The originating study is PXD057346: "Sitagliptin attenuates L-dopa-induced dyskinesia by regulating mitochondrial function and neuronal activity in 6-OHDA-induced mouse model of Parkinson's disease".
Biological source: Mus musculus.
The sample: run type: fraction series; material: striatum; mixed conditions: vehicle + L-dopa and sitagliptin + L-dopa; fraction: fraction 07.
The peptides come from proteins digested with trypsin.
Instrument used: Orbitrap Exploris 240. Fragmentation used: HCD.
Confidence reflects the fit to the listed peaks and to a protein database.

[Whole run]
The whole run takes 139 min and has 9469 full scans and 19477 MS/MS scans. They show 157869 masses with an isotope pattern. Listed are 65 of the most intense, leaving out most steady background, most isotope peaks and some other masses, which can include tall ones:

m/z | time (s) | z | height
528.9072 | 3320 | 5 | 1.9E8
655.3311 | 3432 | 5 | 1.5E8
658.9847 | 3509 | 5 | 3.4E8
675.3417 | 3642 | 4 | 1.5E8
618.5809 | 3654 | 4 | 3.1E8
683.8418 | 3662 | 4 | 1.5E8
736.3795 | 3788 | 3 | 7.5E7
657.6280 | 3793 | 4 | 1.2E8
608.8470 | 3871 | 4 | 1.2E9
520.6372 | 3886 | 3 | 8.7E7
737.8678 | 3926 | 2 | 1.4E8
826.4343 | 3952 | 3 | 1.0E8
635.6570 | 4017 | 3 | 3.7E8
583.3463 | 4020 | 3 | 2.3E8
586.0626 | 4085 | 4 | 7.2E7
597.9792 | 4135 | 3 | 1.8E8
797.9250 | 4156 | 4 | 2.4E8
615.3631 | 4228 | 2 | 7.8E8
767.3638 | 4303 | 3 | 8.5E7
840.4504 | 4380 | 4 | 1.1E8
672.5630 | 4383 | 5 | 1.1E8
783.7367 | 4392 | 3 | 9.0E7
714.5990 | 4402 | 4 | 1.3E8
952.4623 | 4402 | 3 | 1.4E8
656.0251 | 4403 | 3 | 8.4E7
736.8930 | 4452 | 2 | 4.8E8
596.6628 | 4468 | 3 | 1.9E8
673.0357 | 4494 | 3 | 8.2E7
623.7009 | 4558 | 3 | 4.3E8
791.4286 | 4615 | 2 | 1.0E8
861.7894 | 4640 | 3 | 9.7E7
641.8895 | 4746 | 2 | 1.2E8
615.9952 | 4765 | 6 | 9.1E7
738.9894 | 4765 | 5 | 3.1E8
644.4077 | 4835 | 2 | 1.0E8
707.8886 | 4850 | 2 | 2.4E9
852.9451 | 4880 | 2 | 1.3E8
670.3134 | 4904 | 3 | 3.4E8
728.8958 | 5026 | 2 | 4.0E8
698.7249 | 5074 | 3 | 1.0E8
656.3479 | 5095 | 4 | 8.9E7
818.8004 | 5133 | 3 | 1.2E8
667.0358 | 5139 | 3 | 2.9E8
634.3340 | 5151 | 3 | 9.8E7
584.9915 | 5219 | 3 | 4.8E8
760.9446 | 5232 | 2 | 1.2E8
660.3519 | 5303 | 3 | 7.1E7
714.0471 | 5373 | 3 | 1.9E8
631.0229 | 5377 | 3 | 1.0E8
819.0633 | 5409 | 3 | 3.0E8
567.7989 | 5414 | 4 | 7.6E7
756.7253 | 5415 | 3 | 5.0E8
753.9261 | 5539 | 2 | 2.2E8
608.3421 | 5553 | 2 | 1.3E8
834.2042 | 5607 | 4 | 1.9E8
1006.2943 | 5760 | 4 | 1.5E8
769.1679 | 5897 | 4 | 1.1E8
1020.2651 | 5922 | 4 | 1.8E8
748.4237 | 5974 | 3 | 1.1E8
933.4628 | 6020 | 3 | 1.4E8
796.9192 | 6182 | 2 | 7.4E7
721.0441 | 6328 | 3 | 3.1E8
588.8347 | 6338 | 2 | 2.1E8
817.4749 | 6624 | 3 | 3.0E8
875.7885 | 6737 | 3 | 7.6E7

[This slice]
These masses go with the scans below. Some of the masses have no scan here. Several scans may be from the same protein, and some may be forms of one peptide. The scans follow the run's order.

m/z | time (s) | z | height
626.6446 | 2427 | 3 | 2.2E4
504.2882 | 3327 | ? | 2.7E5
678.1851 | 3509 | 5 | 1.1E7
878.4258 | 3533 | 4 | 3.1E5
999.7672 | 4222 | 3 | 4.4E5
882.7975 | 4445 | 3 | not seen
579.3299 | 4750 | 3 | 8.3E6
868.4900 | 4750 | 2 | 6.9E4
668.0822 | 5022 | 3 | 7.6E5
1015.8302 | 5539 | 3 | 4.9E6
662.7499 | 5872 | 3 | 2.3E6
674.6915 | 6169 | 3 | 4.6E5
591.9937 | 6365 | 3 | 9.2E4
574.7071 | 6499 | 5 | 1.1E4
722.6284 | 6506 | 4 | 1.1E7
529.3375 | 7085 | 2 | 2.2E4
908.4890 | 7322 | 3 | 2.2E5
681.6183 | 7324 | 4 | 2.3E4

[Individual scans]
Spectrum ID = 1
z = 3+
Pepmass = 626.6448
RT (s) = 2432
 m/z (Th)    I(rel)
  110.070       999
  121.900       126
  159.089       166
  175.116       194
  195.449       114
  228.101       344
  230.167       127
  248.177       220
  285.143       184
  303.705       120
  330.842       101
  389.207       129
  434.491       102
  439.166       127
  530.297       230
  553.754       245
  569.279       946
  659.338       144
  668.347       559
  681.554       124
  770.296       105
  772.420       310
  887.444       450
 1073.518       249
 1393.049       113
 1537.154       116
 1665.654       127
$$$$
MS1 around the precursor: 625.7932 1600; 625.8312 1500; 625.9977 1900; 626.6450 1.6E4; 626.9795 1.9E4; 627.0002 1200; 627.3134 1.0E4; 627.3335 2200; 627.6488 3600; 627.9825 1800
Top candidate: [TMT6plex]-SHDVHWDIEGAVQR - 99%
Source protein: GPI-anchor transamidase component PIGS (Pigs, Q6PD26)
Marked peaks: 175.116 -> y(1), 530.297 -> y(5), 659.338 -> y(6), 772.420 -> y(7), 887.444 -> y(8), 1073.518 -> y(9), 569.279 -> b(3), 285.143 -> b(3)++, 668.347 -> b(4), 553.754 -> b(7)++, 439.166 -> internal HWD, 110.070 -> Imm-H, 159.089 -> Imm-W, 230.167 -> whole tag

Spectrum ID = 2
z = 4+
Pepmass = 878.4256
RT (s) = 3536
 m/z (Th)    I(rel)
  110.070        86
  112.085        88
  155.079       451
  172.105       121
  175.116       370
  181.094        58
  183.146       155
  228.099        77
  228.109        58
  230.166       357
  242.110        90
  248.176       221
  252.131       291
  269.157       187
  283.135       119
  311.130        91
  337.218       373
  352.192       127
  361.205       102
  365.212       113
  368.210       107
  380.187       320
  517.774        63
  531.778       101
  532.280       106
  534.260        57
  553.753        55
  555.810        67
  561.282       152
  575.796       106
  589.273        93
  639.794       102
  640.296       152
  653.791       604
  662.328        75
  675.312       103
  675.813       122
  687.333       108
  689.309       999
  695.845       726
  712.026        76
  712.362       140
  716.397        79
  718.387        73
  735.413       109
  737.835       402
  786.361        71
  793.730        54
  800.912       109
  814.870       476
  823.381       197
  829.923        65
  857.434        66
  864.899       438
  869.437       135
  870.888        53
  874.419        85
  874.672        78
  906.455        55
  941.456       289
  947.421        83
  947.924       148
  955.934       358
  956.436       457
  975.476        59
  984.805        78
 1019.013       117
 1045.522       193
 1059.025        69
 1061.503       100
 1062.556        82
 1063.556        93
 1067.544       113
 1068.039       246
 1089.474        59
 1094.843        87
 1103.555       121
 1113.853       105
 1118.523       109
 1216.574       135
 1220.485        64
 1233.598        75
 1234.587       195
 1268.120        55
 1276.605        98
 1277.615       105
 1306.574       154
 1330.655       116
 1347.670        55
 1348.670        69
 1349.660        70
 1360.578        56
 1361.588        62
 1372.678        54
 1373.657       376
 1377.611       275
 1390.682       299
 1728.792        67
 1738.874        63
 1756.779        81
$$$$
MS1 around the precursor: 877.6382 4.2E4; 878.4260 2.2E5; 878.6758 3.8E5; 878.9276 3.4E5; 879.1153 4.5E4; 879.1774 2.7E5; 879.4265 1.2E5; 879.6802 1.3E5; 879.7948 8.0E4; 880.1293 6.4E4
Top candidate: [TMT6plex]-MAEEMREAEAPPGQPGPLPGSSPTELQYRR - 90%
Source protein: Arf-GAP with coiled-coil, ANK repeat and PH domain-containing protein (Acap3, Q6NXL5)
Marked peaks: 175.116 -> y(1), 735.413 -> y(5), 368.210 -> y(5)++, 1062.556 -> y(8), 531.778 -> y(8)++, 1390.682 -> y(12), 695.845 -> y(12)++, 800.912 -> y(14)++, 1019.013 -> y(19)++, 1067.544 -> y(20)++, 712.026 -> y(20)+++, 361.205 -> b(1), 561.282 -> b(3), 553.753 -> b(7)++, 589.273 -> b(8)++, 1306.574 -> b(9), 653.791 -> b(9)++, 1377.611 -> b(10), 689.309 -> b(10)++, 737.835 -> b(11)++, 786.361 -> b(12)++, 814.870 -> b(13)++, 1756.779 -> b(14), 955.934 -> b(16)++, 718.387 -> y(5)-NH3, 1045.522 -> y(8)-NH3, 1276.605 -> y(11)-NH3, 1372.678 -> y(12)-H2O, 1373.657 -> y(12)-NH3, 687.333 -> y(12)-NH3++, 869.437 -> y(16)-NH3++, 1059.025 -> y(20)-NH3++, 1089.474 -> b(7)-NH3, 1360.578 -> b(10)-NH3, 947.421 -> b(16)-NH3++, 1728.792 -> a(14), 155.079 -> internal PG, 242.110 -> internal PGS, 252.131 -> internal PPG, 283.135 -> internal PGQ, 365.212 -> internal PGPL, 380.187 -> internal PPGQ, 534.260 -> internal PPGQPG, 112.085 -> Imm-R-NH3, 230.166 -> whole tag, 532.280 -> y(8)++ 13C, 712.362 -> y(20)+++ 13C, 947.924 -> b(16)-NH3++ 13C, 956.436 -> b(16)++ 13C, 1063.556 -> y(8) 13C, 1068.039 -> y(20)++ 13C, 1277.615 -> y(11)-NH3 13C, 1361.588 -> b(10)-NH3 13C

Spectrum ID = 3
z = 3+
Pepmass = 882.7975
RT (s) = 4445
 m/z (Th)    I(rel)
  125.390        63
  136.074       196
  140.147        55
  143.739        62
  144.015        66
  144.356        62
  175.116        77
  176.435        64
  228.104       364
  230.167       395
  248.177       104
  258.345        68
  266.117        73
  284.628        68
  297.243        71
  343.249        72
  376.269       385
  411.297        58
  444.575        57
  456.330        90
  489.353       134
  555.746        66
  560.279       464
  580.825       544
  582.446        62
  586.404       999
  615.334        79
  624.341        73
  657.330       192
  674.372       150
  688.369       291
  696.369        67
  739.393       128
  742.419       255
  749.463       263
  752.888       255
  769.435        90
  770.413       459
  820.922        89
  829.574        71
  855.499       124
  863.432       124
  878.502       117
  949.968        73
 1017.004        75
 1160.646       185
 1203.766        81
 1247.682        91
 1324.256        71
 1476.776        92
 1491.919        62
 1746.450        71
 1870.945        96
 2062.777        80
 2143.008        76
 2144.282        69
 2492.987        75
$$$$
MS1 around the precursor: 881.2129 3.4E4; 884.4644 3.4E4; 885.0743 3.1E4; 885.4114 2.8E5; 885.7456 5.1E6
Top candidate: [TMT6plex]-LLRTGQFDSQEYTEYPLK[TMT6plex] - 99%
Source protein: MAM domain-containing glycosylphosphatidylinositol anchor protein 2 (Mdga2, P60755)
Marked peaks: 376.269 -> y(1), 489.353 -> y(2), 586.404 -> y(3), 749.463 -> y(4), 878.502 -> y(5), 343.249 -> b(1), 456.330 -> b(2), 1160.646 -> b(8), 580.825 -> b(8)++, 1247.682 -> b(9), 624.341 -> b(9)++, 688.369 -> b(10)++, 752.888 -> b(11)++, 615.334 -> b(9)-H2O++, 136.074 -> Imm-Y, 230.167 -> whole tag

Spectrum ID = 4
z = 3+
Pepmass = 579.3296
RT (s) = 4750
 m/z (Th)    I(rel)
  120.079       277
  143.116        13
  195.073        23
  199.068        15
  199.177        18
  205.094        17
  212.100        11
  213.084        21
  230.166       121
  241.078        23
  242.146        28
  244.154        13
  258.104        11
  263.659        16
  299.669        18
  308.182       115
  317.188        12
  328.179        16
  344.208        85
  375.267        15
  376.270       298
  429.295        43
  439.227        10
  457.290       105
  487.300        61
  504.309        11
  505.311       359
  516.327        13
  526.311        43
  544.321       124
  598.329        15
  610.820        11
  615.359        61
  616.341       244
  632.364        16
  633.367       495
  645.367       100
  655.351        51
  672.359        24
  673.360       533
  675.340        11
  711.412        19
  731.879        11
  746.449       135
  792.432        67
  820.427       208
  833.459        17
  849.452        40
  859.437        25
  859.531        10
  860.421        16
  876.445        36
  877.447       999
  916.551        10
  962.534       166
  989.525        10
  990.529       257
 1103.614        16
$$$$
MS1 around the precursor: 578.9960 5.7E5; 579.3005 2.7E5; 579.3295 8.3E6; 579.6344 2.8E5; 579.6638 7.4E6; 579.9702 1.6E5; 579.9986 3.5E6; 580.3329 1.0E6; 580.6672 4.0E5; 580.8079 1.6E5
Top candidate: [TMT6plex]-NLSEFGLIQEK[TMT6plex] - 99%
Source protein: Complex I assembly factor ACAD9, mitochondrial (Acad9, Q8JZN5)
Marked peaks: 376.270 -> y(1), 505.311 -> y(2), 633.367 -> y(3), 317.188 -> y(3)++, 746.449 -> y(4), 859.531 -> y(5), 916.551 -> y(6), 344.208 -> b(1), 457.290 -> b(2), 544.321 -> b(3), 673.360 -> b(4), 820.427 -> b(5), 877.447 -> b(6), 990.529 -> b(7), 1103.614 -> b(8), 487.300 -> y(2)-H2O, 244.154 -> y(2)-H2O++, 615.359 -> y(3)-H2O, 616.341 -> y(3)-NH3, 308.182 -> y(3)-H2O++, 526.311 -> b(3)-H2O, 655.351 -> b(4)-H2O, 859.437 -> b(6)-H2O, 860.421 -> b(6)-NH3, 429.295 -> a(2), 516.327 -> a(3), 645.367 -> a(4), 792.432 -> a(5), 849.452 -> a(6), 962.534 -> a(7), 205.094 -> internal FG, 242.146 -> internal IQ, 258.104 -> internal QE, 120.079 -> Imm-F, 230.166 -> whole tag

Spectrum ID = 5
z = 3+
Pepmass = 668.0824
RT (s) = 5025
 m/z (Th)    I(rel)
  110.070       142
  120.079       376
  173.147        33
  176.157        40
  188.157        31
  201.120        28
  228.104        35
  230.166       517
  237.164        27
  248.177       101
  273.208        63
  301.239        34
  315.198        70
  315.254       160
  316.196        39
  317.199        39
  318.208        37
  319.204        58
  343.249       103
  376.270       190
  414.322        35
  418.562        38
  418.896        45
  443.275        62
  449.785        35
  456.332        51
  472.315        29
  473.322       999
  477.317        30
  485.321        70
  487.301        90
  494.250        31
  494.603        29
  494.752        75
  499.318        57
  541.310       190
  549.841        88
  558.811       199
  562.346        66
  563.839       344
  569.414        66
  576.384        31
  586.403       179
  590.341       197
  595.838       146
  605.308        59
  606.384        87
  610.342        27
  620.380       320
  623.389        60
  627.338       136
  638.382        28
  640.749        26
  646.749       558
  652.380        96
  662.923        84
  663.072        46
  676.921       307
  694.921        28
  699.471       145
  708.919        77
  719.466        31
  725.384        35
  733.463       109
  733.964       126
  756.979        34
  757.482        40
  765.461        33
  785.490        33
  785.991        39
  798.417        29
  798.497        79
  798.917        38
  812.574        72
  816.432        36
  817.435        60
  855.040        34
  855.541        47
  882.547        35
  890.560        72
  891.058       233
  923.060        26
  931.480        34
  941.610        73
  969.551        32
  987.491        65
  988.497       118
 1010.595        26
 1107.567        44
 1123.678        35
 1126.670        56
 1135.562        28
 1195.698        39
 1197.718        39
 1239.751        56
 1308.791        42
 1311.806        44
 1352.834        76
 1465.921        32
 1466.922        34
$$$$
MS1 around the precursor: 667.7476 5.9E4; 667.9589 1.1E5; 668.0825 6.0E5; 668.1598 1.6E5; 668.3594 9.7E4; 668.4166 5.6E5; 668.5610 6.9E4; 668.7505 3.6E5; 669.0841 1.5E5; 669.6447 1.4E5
Top candidate: [TMT6plex]-LM[Oxidation]DK[TMT6plex]VELLLPK[TMT6plex] - 99%
Source protein: Mitochondrial pyruvate carrier 2 (Mpc2, Q9D023)
Marked peaks: 376.270 -> y(1), 473.322 -> y(2), 237.164 -> y(2)++, 586.403 -> y(3), 812.574 -> y(5), 941.610 -> y(6), 699.471 -> y(8)++, 756.979 -> y(9)++, 343.249 -> b(1), 605.308 -> b(3), 595.838 -> b(6)++, 652.380 -> b(7)++, 708.919 -> b(8)++, 765.461 -> b(9)++, 541.310 -> b(3)-CH4SO, 1126.670 -> b(6)-CH4SO, 1239.751 -> b(7)-CH4SO, 1352.834 -> b(8)-CH4SO, 1465.921 -> b(9)-CH4SO, 315.254 -> a(1), 646.749 -> precursor-CH4SO+++, 230.166 -> whole tag, 757.482 -> y(9)++ 13C, 1466.922 -> b(9)-CH4SO 13C

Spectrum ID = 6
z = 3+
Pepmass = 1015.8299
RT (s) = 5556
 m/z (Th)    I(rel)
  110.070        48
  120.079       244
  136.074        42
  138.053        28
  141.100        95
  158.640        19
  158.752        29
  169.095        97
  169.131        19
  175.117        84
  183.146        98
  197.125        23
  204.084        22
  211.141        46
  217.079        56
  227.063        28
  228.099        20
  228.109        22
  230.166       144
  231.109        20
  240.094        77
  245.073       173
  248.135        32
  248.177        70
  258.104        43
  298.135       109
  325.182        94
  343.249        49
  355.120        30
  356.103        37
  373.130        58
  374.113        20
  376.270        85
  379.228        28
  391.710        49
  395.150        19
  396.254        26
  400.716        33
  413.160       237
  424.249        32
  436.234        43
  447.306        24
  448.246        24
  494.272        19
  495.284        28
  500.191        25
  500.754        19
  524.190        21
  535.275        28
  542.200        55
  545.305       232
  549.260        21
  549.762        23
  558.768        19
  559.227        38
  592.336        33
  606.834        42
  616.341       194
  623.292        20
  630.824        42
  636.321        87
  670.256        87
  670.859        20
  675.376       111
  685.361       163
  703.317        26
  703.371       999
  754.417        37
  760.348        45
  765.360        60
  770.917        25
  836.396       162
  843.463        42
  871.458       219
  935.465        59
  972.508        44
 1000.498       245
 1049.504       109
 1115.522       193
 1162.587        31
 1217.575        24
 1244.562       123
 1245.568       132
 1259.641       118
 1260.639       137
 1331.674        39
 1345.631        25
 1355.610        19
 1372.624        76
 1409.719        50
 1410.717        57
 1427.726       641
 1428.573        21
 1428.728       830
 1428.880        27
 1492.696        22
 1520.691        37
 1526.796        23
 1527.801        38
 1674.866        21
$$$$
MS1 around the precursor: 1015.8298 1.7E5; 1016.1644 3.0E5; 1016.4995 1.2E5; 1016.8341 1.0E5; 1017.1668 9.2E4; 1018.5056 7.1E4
Top candidate: [TMT6plex]-LSDASPAEDEQFVPAPLNVAETSSSVR - 99%
Source protein: Kinectin (Ktn1, Q61595)
Marked peaks: 175.117 -> y(1), 448.246 -> y(4), 535.275 -> y(5), 636.321 -> y(6), 765.360 -> y(7), 836.396 -> y(8), 935.465 -> y(9), 1049.504 -> y(10), 1162.587 -> y(11), 1259.641 -> y(12), 1427.726 -> y(14), 1526.796 -> y(15), 343.249 -> b(1), 545.305 -> b(3), 616.341 -> b(4), 703.371 -> b(5), 871.458 -> b(7), 1000.498 -> b(8), 1115.522 -> b(9), 1244.562 -> b(10), 1372.624 -> b(11), 1409.719 -> y(14)-H2O, 685.361 -> b(5)-H2O, 675.376 -> a(5), 843.463 -> a(7), 972.508 -> a(8), 141.100 -> internal PA-CO, 169.095 -> internal PA, 169.131 -> internal VP-CO, 183.146 -> internal PL-CO, 197.125 -> internal VP, 211.141 -> internal PL, 217.079 -> internal ED-CO, 227.063 -> internal ED-H2O, 240.094 -> internal EQ-H2O, 245.073 -> internal ED, 258.104 -> internal EQ, 298.135 -> internal PAE, 325.182 -> internal PLN, 355.120 -> internal DEQ-H2O, 356.103 -> internal EDE-H2O, 373.130 -> internal DEQ, 374.113 -> internal EDE, 379.228 -> internal PAPL, 413.160 -> internal PAED, 424.249 -> internal PLNV, 495.284 -> internal PLNVA, 542.200 -> internal PAEDE, 592.336 -> internal PAPLNV, 670.256 -> internal PAEDEQ, 120.079 -> Imm-F, 230.166 -> whole tag, 1245.568 -> b(10) 13C, 1260.639 -> y(12) 13C, 1410.717 -> y(14)-H2O 13C, 1428.728 -> y(14) 13C, 1527.801 -> y(15) 13C

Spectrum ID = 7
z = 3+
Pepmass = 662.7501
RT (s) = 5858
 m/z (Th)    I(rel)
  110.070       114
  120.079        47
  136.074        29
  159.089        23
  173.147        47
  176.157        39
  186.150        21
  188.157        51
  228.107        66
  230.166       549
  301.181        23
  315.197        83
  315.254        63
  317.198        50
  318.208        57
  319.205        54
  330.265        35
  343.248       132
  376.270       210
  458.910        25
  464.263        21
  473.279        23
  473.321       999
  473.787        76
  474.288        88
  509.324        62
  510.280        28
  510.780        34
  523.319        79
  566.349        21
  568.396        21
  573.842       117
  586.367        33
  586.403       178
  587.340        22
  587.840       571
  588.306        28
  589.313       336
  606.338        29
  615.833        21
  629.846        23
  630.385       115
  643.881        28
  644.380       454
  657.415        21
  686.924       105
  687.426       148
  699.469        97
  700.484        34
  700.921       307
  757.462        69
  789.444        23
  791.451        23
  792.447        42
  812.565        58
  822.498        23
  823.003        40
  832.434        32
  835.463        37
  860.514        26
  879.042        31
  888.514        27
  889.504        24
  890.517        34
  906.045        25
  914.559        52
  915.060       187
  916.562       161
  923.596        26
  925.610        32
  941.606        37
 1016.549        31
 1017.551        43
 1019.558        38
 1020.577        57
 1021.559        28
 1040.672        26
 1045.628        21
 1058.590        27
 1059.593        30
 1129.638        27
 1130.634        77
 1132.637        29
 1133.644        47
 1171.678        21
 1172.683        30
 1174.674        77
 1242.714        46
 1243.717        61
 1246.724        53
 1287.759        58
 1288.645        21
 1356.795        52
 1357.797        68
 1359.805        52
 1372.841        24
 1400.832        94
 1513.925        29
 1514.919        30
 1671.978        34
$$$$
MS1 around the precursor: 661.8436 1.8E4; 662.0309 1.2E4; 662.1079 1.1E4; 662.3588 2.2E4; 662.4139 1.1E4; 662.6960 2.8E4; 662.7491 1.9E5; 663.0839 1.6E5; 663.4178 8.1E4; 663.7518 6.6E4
Relative to scan 5, the neutral mass is about 16.00 Da lighter. The peaks in common include scan 5's b(1), y(1), y(2), y(3), y(5), y(6) and y(8)++. Shifted by that mass, divided by the ion's charge: that scan's b(3) to 589.313, b(6)++ to 587.840, b(7)++ to 644.380, b(8)++ to 700.921, b(9)++ to 757.462.
Top candidate: [TMT6plex]-LMDK[TMT6plex]VELLLPK[TMT6plex] - 99%
Source protein: Mitochondrial pyruvate carrier 2 (Mpc2, Q9D023)
Marked peaks: 376.270 -> y(1), 473.321 -> y(2), 586.403 -> y(3), 812.565 -> y(5), 941.606 -> y(6), 1040.672 -> y(7), 699.469 -> y(8)++, 822.498 -> y(10)++, 343.248 -> b(1), 474.288 -> b(2), 589.313 -> b(3), 473.787 -> b(4)++, 1045.628 -> b(5), 523.319 -> b(5)++, 1174.674 -> b(6), 587.840 -> b(6)++, 1287.759 -> b(7), 644.380 -> b(7)++, 1400.832 -> b(8), 700.921 -> b(8)++, 1513.925 -> b(9), 757.462 -> b(9)++, 568.396 -> y(3)-H2O, 923.596 -> y(6)-H2O, 315.254 -> a(1), 1372.841 -> a(8), 586.367 -> internal K[TMT6plex]VE, 230.166 -> whole tag, 823.003 -> y(10)++ 13C, 1514.919 -> b(9) 13C

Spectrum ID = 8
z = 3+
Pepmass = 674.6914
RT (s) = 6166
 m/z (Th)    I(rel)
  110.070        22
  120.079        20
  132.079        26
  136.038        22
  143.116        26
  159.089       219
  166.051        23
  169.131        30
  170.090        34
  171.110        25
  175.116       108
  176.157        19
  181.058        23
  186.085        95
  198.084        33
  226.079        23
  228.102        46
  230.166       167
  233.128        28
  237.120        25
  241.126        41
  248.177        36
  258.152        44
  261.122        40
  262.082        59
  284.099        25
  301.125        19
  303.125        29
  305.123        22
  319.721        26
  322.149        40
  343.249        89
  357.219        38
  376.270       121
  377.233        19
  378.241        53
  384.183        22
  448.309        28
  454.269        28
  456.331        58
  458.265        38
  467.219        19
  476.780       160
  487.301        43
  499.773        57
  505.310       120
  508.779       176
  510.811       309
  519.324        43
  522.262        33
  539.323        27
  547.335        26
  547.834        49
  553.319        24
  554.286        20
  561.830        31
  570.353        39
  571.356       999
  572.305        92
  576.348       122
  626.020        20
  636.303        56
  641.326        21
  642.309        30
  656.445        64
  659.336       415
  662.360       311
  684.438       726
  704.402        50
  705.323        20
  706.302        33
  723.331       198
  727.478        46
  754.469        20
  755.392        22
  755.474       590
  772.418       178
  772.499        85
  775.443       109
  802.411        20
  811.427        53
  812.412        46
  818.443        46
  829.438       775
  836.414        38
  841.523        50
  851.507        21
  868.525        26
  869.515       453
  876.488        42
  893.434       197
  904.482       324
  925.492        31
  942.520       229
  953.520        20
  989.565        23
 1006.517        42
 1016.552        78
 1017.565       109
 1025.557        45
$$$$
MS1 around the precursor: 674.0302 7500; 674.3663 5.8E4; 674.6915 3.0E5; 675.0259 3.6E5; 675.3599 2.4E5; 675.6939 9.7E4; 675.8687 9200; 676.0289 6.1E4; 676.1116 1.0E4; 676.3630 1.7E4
Top candidate: [TMT6plex]-ILDIANM[Oxidation]LGLSNTVM[Oxidation]R - 99%
Source protein: Golgi SNAP receptor complex member 2 (Gosr2, O35166)
Marked peaks: 175.116 -> y(1), 322.149 -> y(2), 522.262 -> y(4), 636.303 -> y(5), 723.331 -> y(6), 836.414 -> y(7), 893.434 -> y(8), 1006.517 -> y(9), 343.249 -> b(1), 456.331 -> b(2), 571.356 -> b(3), 684.438 -> b(4), 755.474 -> b(5), 869.515 -> b(6), 1016.552 -> b(7), 258.152 -> y(2)-CH4SO, 305.123 -> y(2)-NH3, 357.219 -> y(3)-CH4SO, 458.265 -> y(4)-CH4SO, 572.305 -> y(5)-CH4SO, 659.336 -> y(6)-CH4SO, 705.323 -> y(6)-H2O, 706.302 -> y(6)-NH3, 772.418 -> y(7)-CH4SO, 829.438 -> y(8)-CH4SO, 942.520 -> y(9)-CH4SO, 851.507 -> b(6)-H2O, 656.445 -> a(4), 727.478 -> a(5), 841.523 -> a(6), 303.125 -> internal SNT, 230.166 -> whole tag
Probably mixed in: [TMT6plex]-FLGDIEIWNQAEK[TMT6plex] (3+), giving 376.270 -> y(1), 505.310 -> y(2), 547.335 -> b(3), 576.348 -> y(3), 662.360 -> b(4), 704.402 -> y(4), 775.443 -> b(5), 818.443 -> y(5), 904.482 -> b(6), 1017.565 -> b(7)

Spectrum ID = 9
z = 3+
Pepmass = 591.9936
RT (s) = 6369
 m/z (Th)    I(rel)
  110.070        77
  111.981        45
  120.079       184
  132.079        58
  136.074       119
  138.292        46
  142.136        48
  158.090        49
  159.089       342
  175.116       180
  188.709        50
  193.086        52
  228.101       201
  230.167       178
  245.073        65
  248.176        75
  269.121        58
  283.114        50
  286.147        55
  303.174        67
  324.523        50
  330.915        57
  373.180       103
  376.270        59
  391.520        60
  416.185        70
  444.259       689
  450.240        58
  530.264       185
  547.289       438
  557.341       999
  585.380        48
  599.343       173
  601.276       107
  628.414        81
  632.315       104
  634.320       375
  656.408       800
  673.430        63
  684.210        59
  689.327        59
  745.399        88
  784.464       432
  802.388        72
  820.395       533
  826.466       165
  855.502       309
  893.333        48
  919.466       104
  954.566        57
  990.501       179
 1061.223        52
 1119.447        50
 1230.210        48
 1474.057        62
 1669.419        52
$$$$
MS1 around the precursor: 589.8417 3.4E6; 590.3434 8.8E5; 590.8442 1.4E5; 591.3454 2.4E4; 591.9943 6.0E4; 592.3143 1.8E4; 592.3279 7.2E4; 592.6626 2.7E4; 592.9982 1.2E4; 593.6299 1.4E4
Top candidate: [TMT6plex]-VDIVQAVWSPFQR - 99%
Source protein: Vitamin K-dependent gamma-carboxylase (Ggcx, Q9QYC7)
Marked peaks: 175.116 -> y(1), 303.174 -> y(2), 450.240 -> y(3), 547.289 -> y(4), 634.320 -> y(5), 820.395 -> y(6), 919.466 -> y(7), 990.501 -> y(8), 444.259 -> b(2), 557.341 -> b(3), 656.408 -> b(4), 784.464 -> b(5), 855.502 -> b(6), 954.566 -> b(7), 158.090 -> y(1)-NH3, 286.147 -> y(2)-NH3, 530.264 -> y(4)-NH3, 802.388 -> y(6)-H2O, 628.414 -> a(4), 373.180 -> internal VWS, 120.079 -> Imm-F, 159.089 -> Imm-W, 230.167 -> whole tag

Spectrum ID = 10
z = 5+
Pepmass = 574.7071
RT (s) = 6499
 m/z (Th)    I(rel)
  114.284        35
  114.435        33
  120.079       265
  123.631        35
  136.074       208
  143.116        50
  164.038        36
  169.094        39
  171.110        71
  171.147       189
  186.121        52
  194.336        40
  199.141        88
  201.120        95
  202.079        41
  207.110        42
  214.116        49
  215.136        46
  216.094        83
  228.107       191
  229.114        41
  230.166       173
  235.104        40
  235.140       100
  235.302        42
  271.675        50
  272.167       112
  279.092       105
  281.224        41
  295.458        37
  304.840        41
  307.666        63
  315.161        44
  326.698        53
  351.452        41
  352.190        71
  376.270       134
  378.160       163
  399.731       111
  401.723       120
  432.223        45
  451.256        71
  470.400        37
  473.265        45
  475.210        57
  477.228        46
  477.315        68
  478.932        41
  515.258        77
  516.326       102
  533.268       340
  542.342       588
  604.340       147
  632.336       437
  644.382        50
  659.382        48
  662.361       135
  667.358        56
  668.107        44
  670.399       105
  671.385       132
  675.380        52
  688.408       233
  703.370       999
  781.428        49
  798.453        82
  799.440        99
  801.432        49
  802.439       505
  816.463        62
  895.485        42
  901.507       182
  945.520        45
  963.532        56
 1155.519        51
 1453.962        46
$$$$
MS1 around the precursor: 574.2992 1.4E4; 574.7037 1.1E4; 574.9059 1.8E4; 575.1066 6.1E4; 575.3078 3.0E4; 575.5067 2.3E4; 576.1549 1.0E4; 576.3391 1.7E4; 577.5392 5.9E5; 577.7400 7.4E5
Top candidate: [TMT6plex]-DSTVAVVVYDITNVNSFQQT[Dehydrated]TK[TMT6plex] - 85%
Source protein: Ras-related protein Rab-6A (Rab6a, P35279)
Marked peaks: 376.270 -> y(1), 477.315 -> y(2), 688.408 -> y(4), 816.463 -> y(5), 963.532 -> y(6), 432.223 -> b(2), 533.268 -> b(3), 632.336 -> b(4), 703.370 -> b(5), 802.439 -> b(6), 901.507 -> b(7), 542.342 -> y(3)-H2O, 271.675 -> y(3)-H2O++, 272.167 -> y(3)-NH3++, 670.399 -> y(4)-H2O, 671.385 -> y(4)-NH3, 798.453 -> y(5)-H2O, 799.440 -> y(5)-NH3, 399.731 -> y(5)-H2O++, 945.520 -> y(6)-H2O, 473.265 -> y(6)-H2O++, 515.258 -> b(3)-H2O, 604.340 -> a(4), 675.380 -> a(5), 143.116 -> internal VA-CO, 171.110 -> internal VA, 171.147 -> internal VV-CO, 186.121 -> internal NV-CO, 199.141 -> internal VV, 201.120 -> internal TV, 202.079 -> internal NS, 207.110 -> internal SF-CO, 214.116 -> internal NV, 215.136 -> internal IT, 216.094 -> internal TN, 229.114 -> internal DI, 235.104 -> internal SF, 279.092 -> internal YD, 315.161 -> internal TNV, 378.160 -> internal VYD, 477.228 -> internal VVYD, 120.079 -> Imm-F, 136.074 -> Imm-Y, 230.166 -> whole tag

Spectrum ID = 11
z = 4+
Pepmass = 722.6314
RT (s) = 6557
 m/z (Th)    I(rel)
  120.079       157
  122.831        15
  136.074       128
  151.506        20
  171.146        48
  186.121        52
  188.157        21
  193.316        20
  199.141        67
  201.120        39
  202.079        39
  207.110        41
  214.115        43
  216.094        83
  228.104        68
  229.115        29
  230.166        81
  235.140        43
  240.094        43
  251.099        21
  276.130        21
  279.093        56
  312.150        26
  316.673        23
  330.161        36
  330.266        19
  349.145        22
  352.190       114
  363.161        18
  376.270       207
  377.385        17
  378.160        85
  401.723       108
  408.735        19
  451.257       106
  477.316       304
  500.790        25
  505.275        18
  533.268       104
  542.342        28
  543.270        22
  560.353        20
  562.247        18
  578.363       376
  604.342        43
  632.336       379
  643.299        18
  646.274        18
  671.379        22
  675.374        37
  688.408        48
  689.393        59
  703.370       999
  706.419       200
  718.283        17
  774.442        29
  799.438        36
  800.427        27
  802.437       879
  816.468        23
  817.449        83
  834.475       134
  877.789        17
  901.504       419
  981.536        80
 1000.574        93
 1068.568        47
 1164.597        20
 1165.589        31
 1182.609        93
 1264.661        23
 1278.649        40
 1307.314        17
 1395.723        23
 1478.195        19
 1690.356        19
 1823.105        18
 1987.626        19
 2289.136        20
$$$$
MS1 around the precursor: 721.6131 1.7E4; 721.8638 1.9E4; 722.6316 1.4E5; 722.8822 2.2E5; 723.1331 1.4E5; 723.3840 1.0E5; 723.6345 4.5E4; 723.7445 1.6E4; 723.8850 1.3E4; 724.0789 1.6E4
Compared with scan 10, the neutral mass is about 18.00 Da heavier. The peaks in common include that scan's b(3), b(4), b(5), b(6), b(7), y(1) and y(2). Shifted by that mass: that scan's y(4) to 706.419, y(5) to 834.475, y(6) to 981.536.
Top candidate: [TMT6plex]-DSTVAVVVYDITNVNSFQQTTK[TMT6plex] - 99%
Source protein: Ras-related protein Rab-6A (Rab6a, P35279)
Marked peaks: 376.270 -> y(1), 477.316 -> y(2), 578.363 -> y(3), 706.419 -> y(4), 834.475 -> y(5), 981.536 -> y(6), 1068.568 -> y(7), 1182.609 -> y(8), 1395.723 -> y(10), 533.268 -> b(3), 632.336 -> b(4), 703.370 -> b(5), 802.437 -> b(6), 901.504 -> b(7), 1000.574 -> b(8), 1278.649 -> b(10), 560.353 -> y(3)-H2O, 688.408 -> y(4)-H2O, 689.393 -> y(4)-NH3, 816.468 -> y(5)-H2O, 817.449 -> y(5)-NH3, 408.735 -> y(5)-H2O++, 1164.597 -> y(8)-H2O, 1165.589 -> y(8)-NH3, 1264.661 -> y(9)-NH3, 505.275 -> a(3), 604.342 -> a(4), 675.374 -> a(5), 774.442 -> a(6), 171.146 -> internal VV-CO, 186.121 -> internal NV-CO, 199.141 -> internal VV, 201.120 -> internal TV, 202.079 -> internal NS, 214.115 -> internal NV, 216.094 -> internal TN, 229.115 -> internal DI, 251.099 -> internal YD-CO, 276.130 -> internal FQ, 279.093 -> internal YD, 312.150 -> internal DIT-H2O, 330.161 -> internal DIT, 349.145 -> internal NSF, 363.161 -> internal SFQ, 378.160 -> internal VYD, 120.079 -> Imm-F, 136.074 -> Imm-Y, 230.166 -> whole tag

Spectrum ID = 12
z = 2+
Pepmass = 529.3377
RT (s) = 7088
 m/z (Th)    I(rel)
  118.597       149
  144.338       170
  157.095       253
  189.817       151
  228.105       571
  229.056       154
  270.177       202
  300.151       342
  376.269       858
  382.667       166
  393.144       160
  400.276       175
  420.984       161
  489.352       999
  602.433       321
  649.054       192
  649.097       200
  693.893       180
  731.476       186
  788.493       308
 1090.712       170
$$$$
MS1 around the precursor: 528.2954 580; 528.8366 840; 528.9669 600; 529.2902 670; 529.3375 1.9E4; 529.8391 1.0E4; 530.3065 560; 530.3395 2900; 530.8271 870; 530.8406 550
Top candidate: [Acetyl]-VSVQLIK[TMT6plex] - 95%
Source protein: GRAM domain-containing protein 2A (Gramd2a, Q3V3G7)
Marked peaks: 376.269 -> y(1), 489.352 -> y(2), 602.433 -> y(3)

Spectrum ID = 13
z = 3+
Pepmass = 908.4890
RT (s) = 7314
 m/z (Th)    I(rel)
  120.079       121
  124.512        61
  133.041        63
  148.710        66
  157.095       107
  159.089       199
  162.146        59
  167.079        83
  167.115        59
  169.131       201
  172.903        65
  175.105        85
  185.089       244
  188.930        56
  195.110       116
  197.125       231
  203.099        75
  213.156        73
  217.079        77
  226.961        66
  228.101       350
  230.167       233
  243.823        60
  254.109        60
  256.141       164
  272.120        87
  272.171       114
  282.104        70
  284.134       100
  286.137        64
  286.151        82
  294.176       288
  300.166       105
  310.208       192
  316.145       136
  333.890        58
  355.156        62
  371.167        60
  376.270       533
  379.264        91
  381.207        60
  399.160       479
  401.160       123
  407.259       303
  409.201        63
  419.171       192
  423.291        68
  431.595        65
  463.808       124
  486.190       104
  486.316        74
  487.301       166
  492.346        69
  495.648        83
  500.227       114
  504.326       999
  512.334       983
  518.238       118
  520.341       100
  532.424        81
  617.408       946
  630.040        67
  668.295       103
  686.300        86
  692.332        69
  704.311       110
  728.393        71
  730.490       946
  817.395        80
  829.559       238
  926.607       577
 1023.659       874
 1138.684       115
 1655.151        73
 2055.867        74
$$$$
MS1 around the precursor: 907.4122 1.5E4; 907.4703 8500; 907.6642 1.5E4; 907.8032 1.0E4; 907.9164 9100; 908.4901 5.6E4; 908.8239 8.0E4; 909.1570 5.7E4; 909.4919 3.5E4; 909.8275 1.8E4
Top candidate: TTSEVWLIDGLSPWDPPVLIQK[TMT6plex] - 99%
Source protein: Prolyl endopeptidase-like (Prepl, Q8C167)
Marked peaks: 376.270 -> y(1), 504.326 -> y(2), 617.408 -> y(3), 730.490 -> y(4), 829.559 -> y(5), 926.607 -> y(6), 463.808 -> y(6)++, 1023.659 -> y(7), 512.334 -> y(7)++, 1138.684 -> y(8), 203.099 -> b(2), 419.171 -> b(4), 518.238 -> b(5), 704.311 -> b(6), 817.395 -> b(7), 486.316 -> y(2)-H2O, 487.301 -> y(2)-NH3, 185.089 -> b(2)-H2O, 272.120 -> b(3)-H2O, 401.160 -> b(4)-H2O, 500.227 -> b(5)-H2O, 686.300 -> b(6)-H2O, 175.105 -> a(2), 167.115 -> internal PP-CO, 169.131 -> internal PV-CO, 195.110 -> internal PP, 197.125 -> internal PV, 213.156 -> internal VL, 217.079 -> internal SE, 256.141 -> internal PW-CO, 272.171 -> internal WL-CO, 284.134 -> internal PW, 286.137 -> internal IDG, 286.151 -> internal VW, 294.176 -> internal PPV, 300.166 -> internal WL, 310.208 -> internal PVL, 316.145 -> internal SEV, 371.167 -> internal SPW, 399.160 -> internal PWD, 407.259 -> internal PPVL, 409.201 -> internal DPPV, 423.291 -> internal PVLI, 486.190 -> internal SPWD, 520.341 -> internal PPVLI, 692.332 -> internal PWDPPV, 159.089 -> Imm-W, 230.167 -> whole tag

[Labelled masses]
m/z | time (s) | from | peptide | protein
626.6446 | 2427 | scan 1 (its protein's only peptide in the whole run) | [TMT6plex]-SHDVHWDIEGAVQR | Pigs (rests on one peptide)
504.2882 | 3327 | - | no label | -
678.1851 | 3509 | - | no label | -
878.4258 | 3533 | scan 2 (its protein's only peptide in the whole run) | [TMT6plex]-MAEEMREAEAPPGQPGPLPGSSPTELQYRR | Acap3 (rests on one peptide)
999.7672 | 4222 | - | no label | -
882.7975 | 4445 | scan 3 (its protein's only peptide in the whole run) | [TMT6plex]-LLRTGQFDSQEYTEYPLK[TMT6plex] | Mdga2 (rests on one peptide)
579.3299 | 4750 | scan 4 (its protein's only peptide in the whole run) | [TMT6plex]-NLSEFGLIQEK[TMT6plex] | Acad9 (rests on one peptide)
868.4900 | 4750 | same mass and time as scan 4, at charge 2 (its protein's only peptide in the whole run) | [TMT6plex]-NLSEFGLIQEK[TMT6plex] | Acad9 (rests on one peptide)
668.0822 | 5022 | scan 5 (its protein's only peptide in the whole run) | [TMT6plex]-LM[Oxidation]DK[TMT6plex]VELLLPK[TMT6plex] | Mpc2 (rests on one peptide)
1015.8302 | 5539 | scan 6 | [TMT6plex]-LSDASPAEDEQFVPAPLNVAETSSSVR | Ktn1
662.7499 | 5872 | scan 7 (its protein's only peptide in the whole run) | [TMT6plex]-LMDK[TMT6plex]VELLLPK[TMT6plex] | Mpc2 (rests on one peptide)
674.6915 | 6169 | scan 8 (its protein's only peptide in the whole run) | [TMT6plex]-ILDIANM[Oxidation]LGLSNTVM[Oxidation]R | Gosr2 (rests on one peptide)
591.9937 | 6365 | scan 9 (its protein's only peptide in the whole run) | [TMT6plex]-VDIVQAVWSPFQR | Ggcx (rests on one peptide)
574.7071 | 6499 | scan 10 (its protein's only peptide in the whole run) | [TMT6plex]-DSTVAVVVYDITNVNSFQQT[Dehydrated]TK[TMT6plex] | Rab6a (rests on one peptide)
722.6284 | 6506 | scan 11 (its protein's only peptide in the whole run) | [TMT6plex]-DSTVAVVVYDITNVNSFQQTTK[TMT6plex] | Rab6a (rests on one peptide)
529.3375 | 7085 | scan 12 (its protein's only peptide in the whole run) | [Acetyl]-VSVQLIK[TMT6plex] | Gramd2a (rests on one peptide)
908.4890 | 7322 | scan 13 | TTSEVWLIDGLSPWDPPVLIQK[TMT6plex] | Prepl
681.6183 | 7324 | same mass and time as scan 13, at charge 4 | TTSEVWLIDGLSPWDPPVLIQK[TMT6plex] | Prepl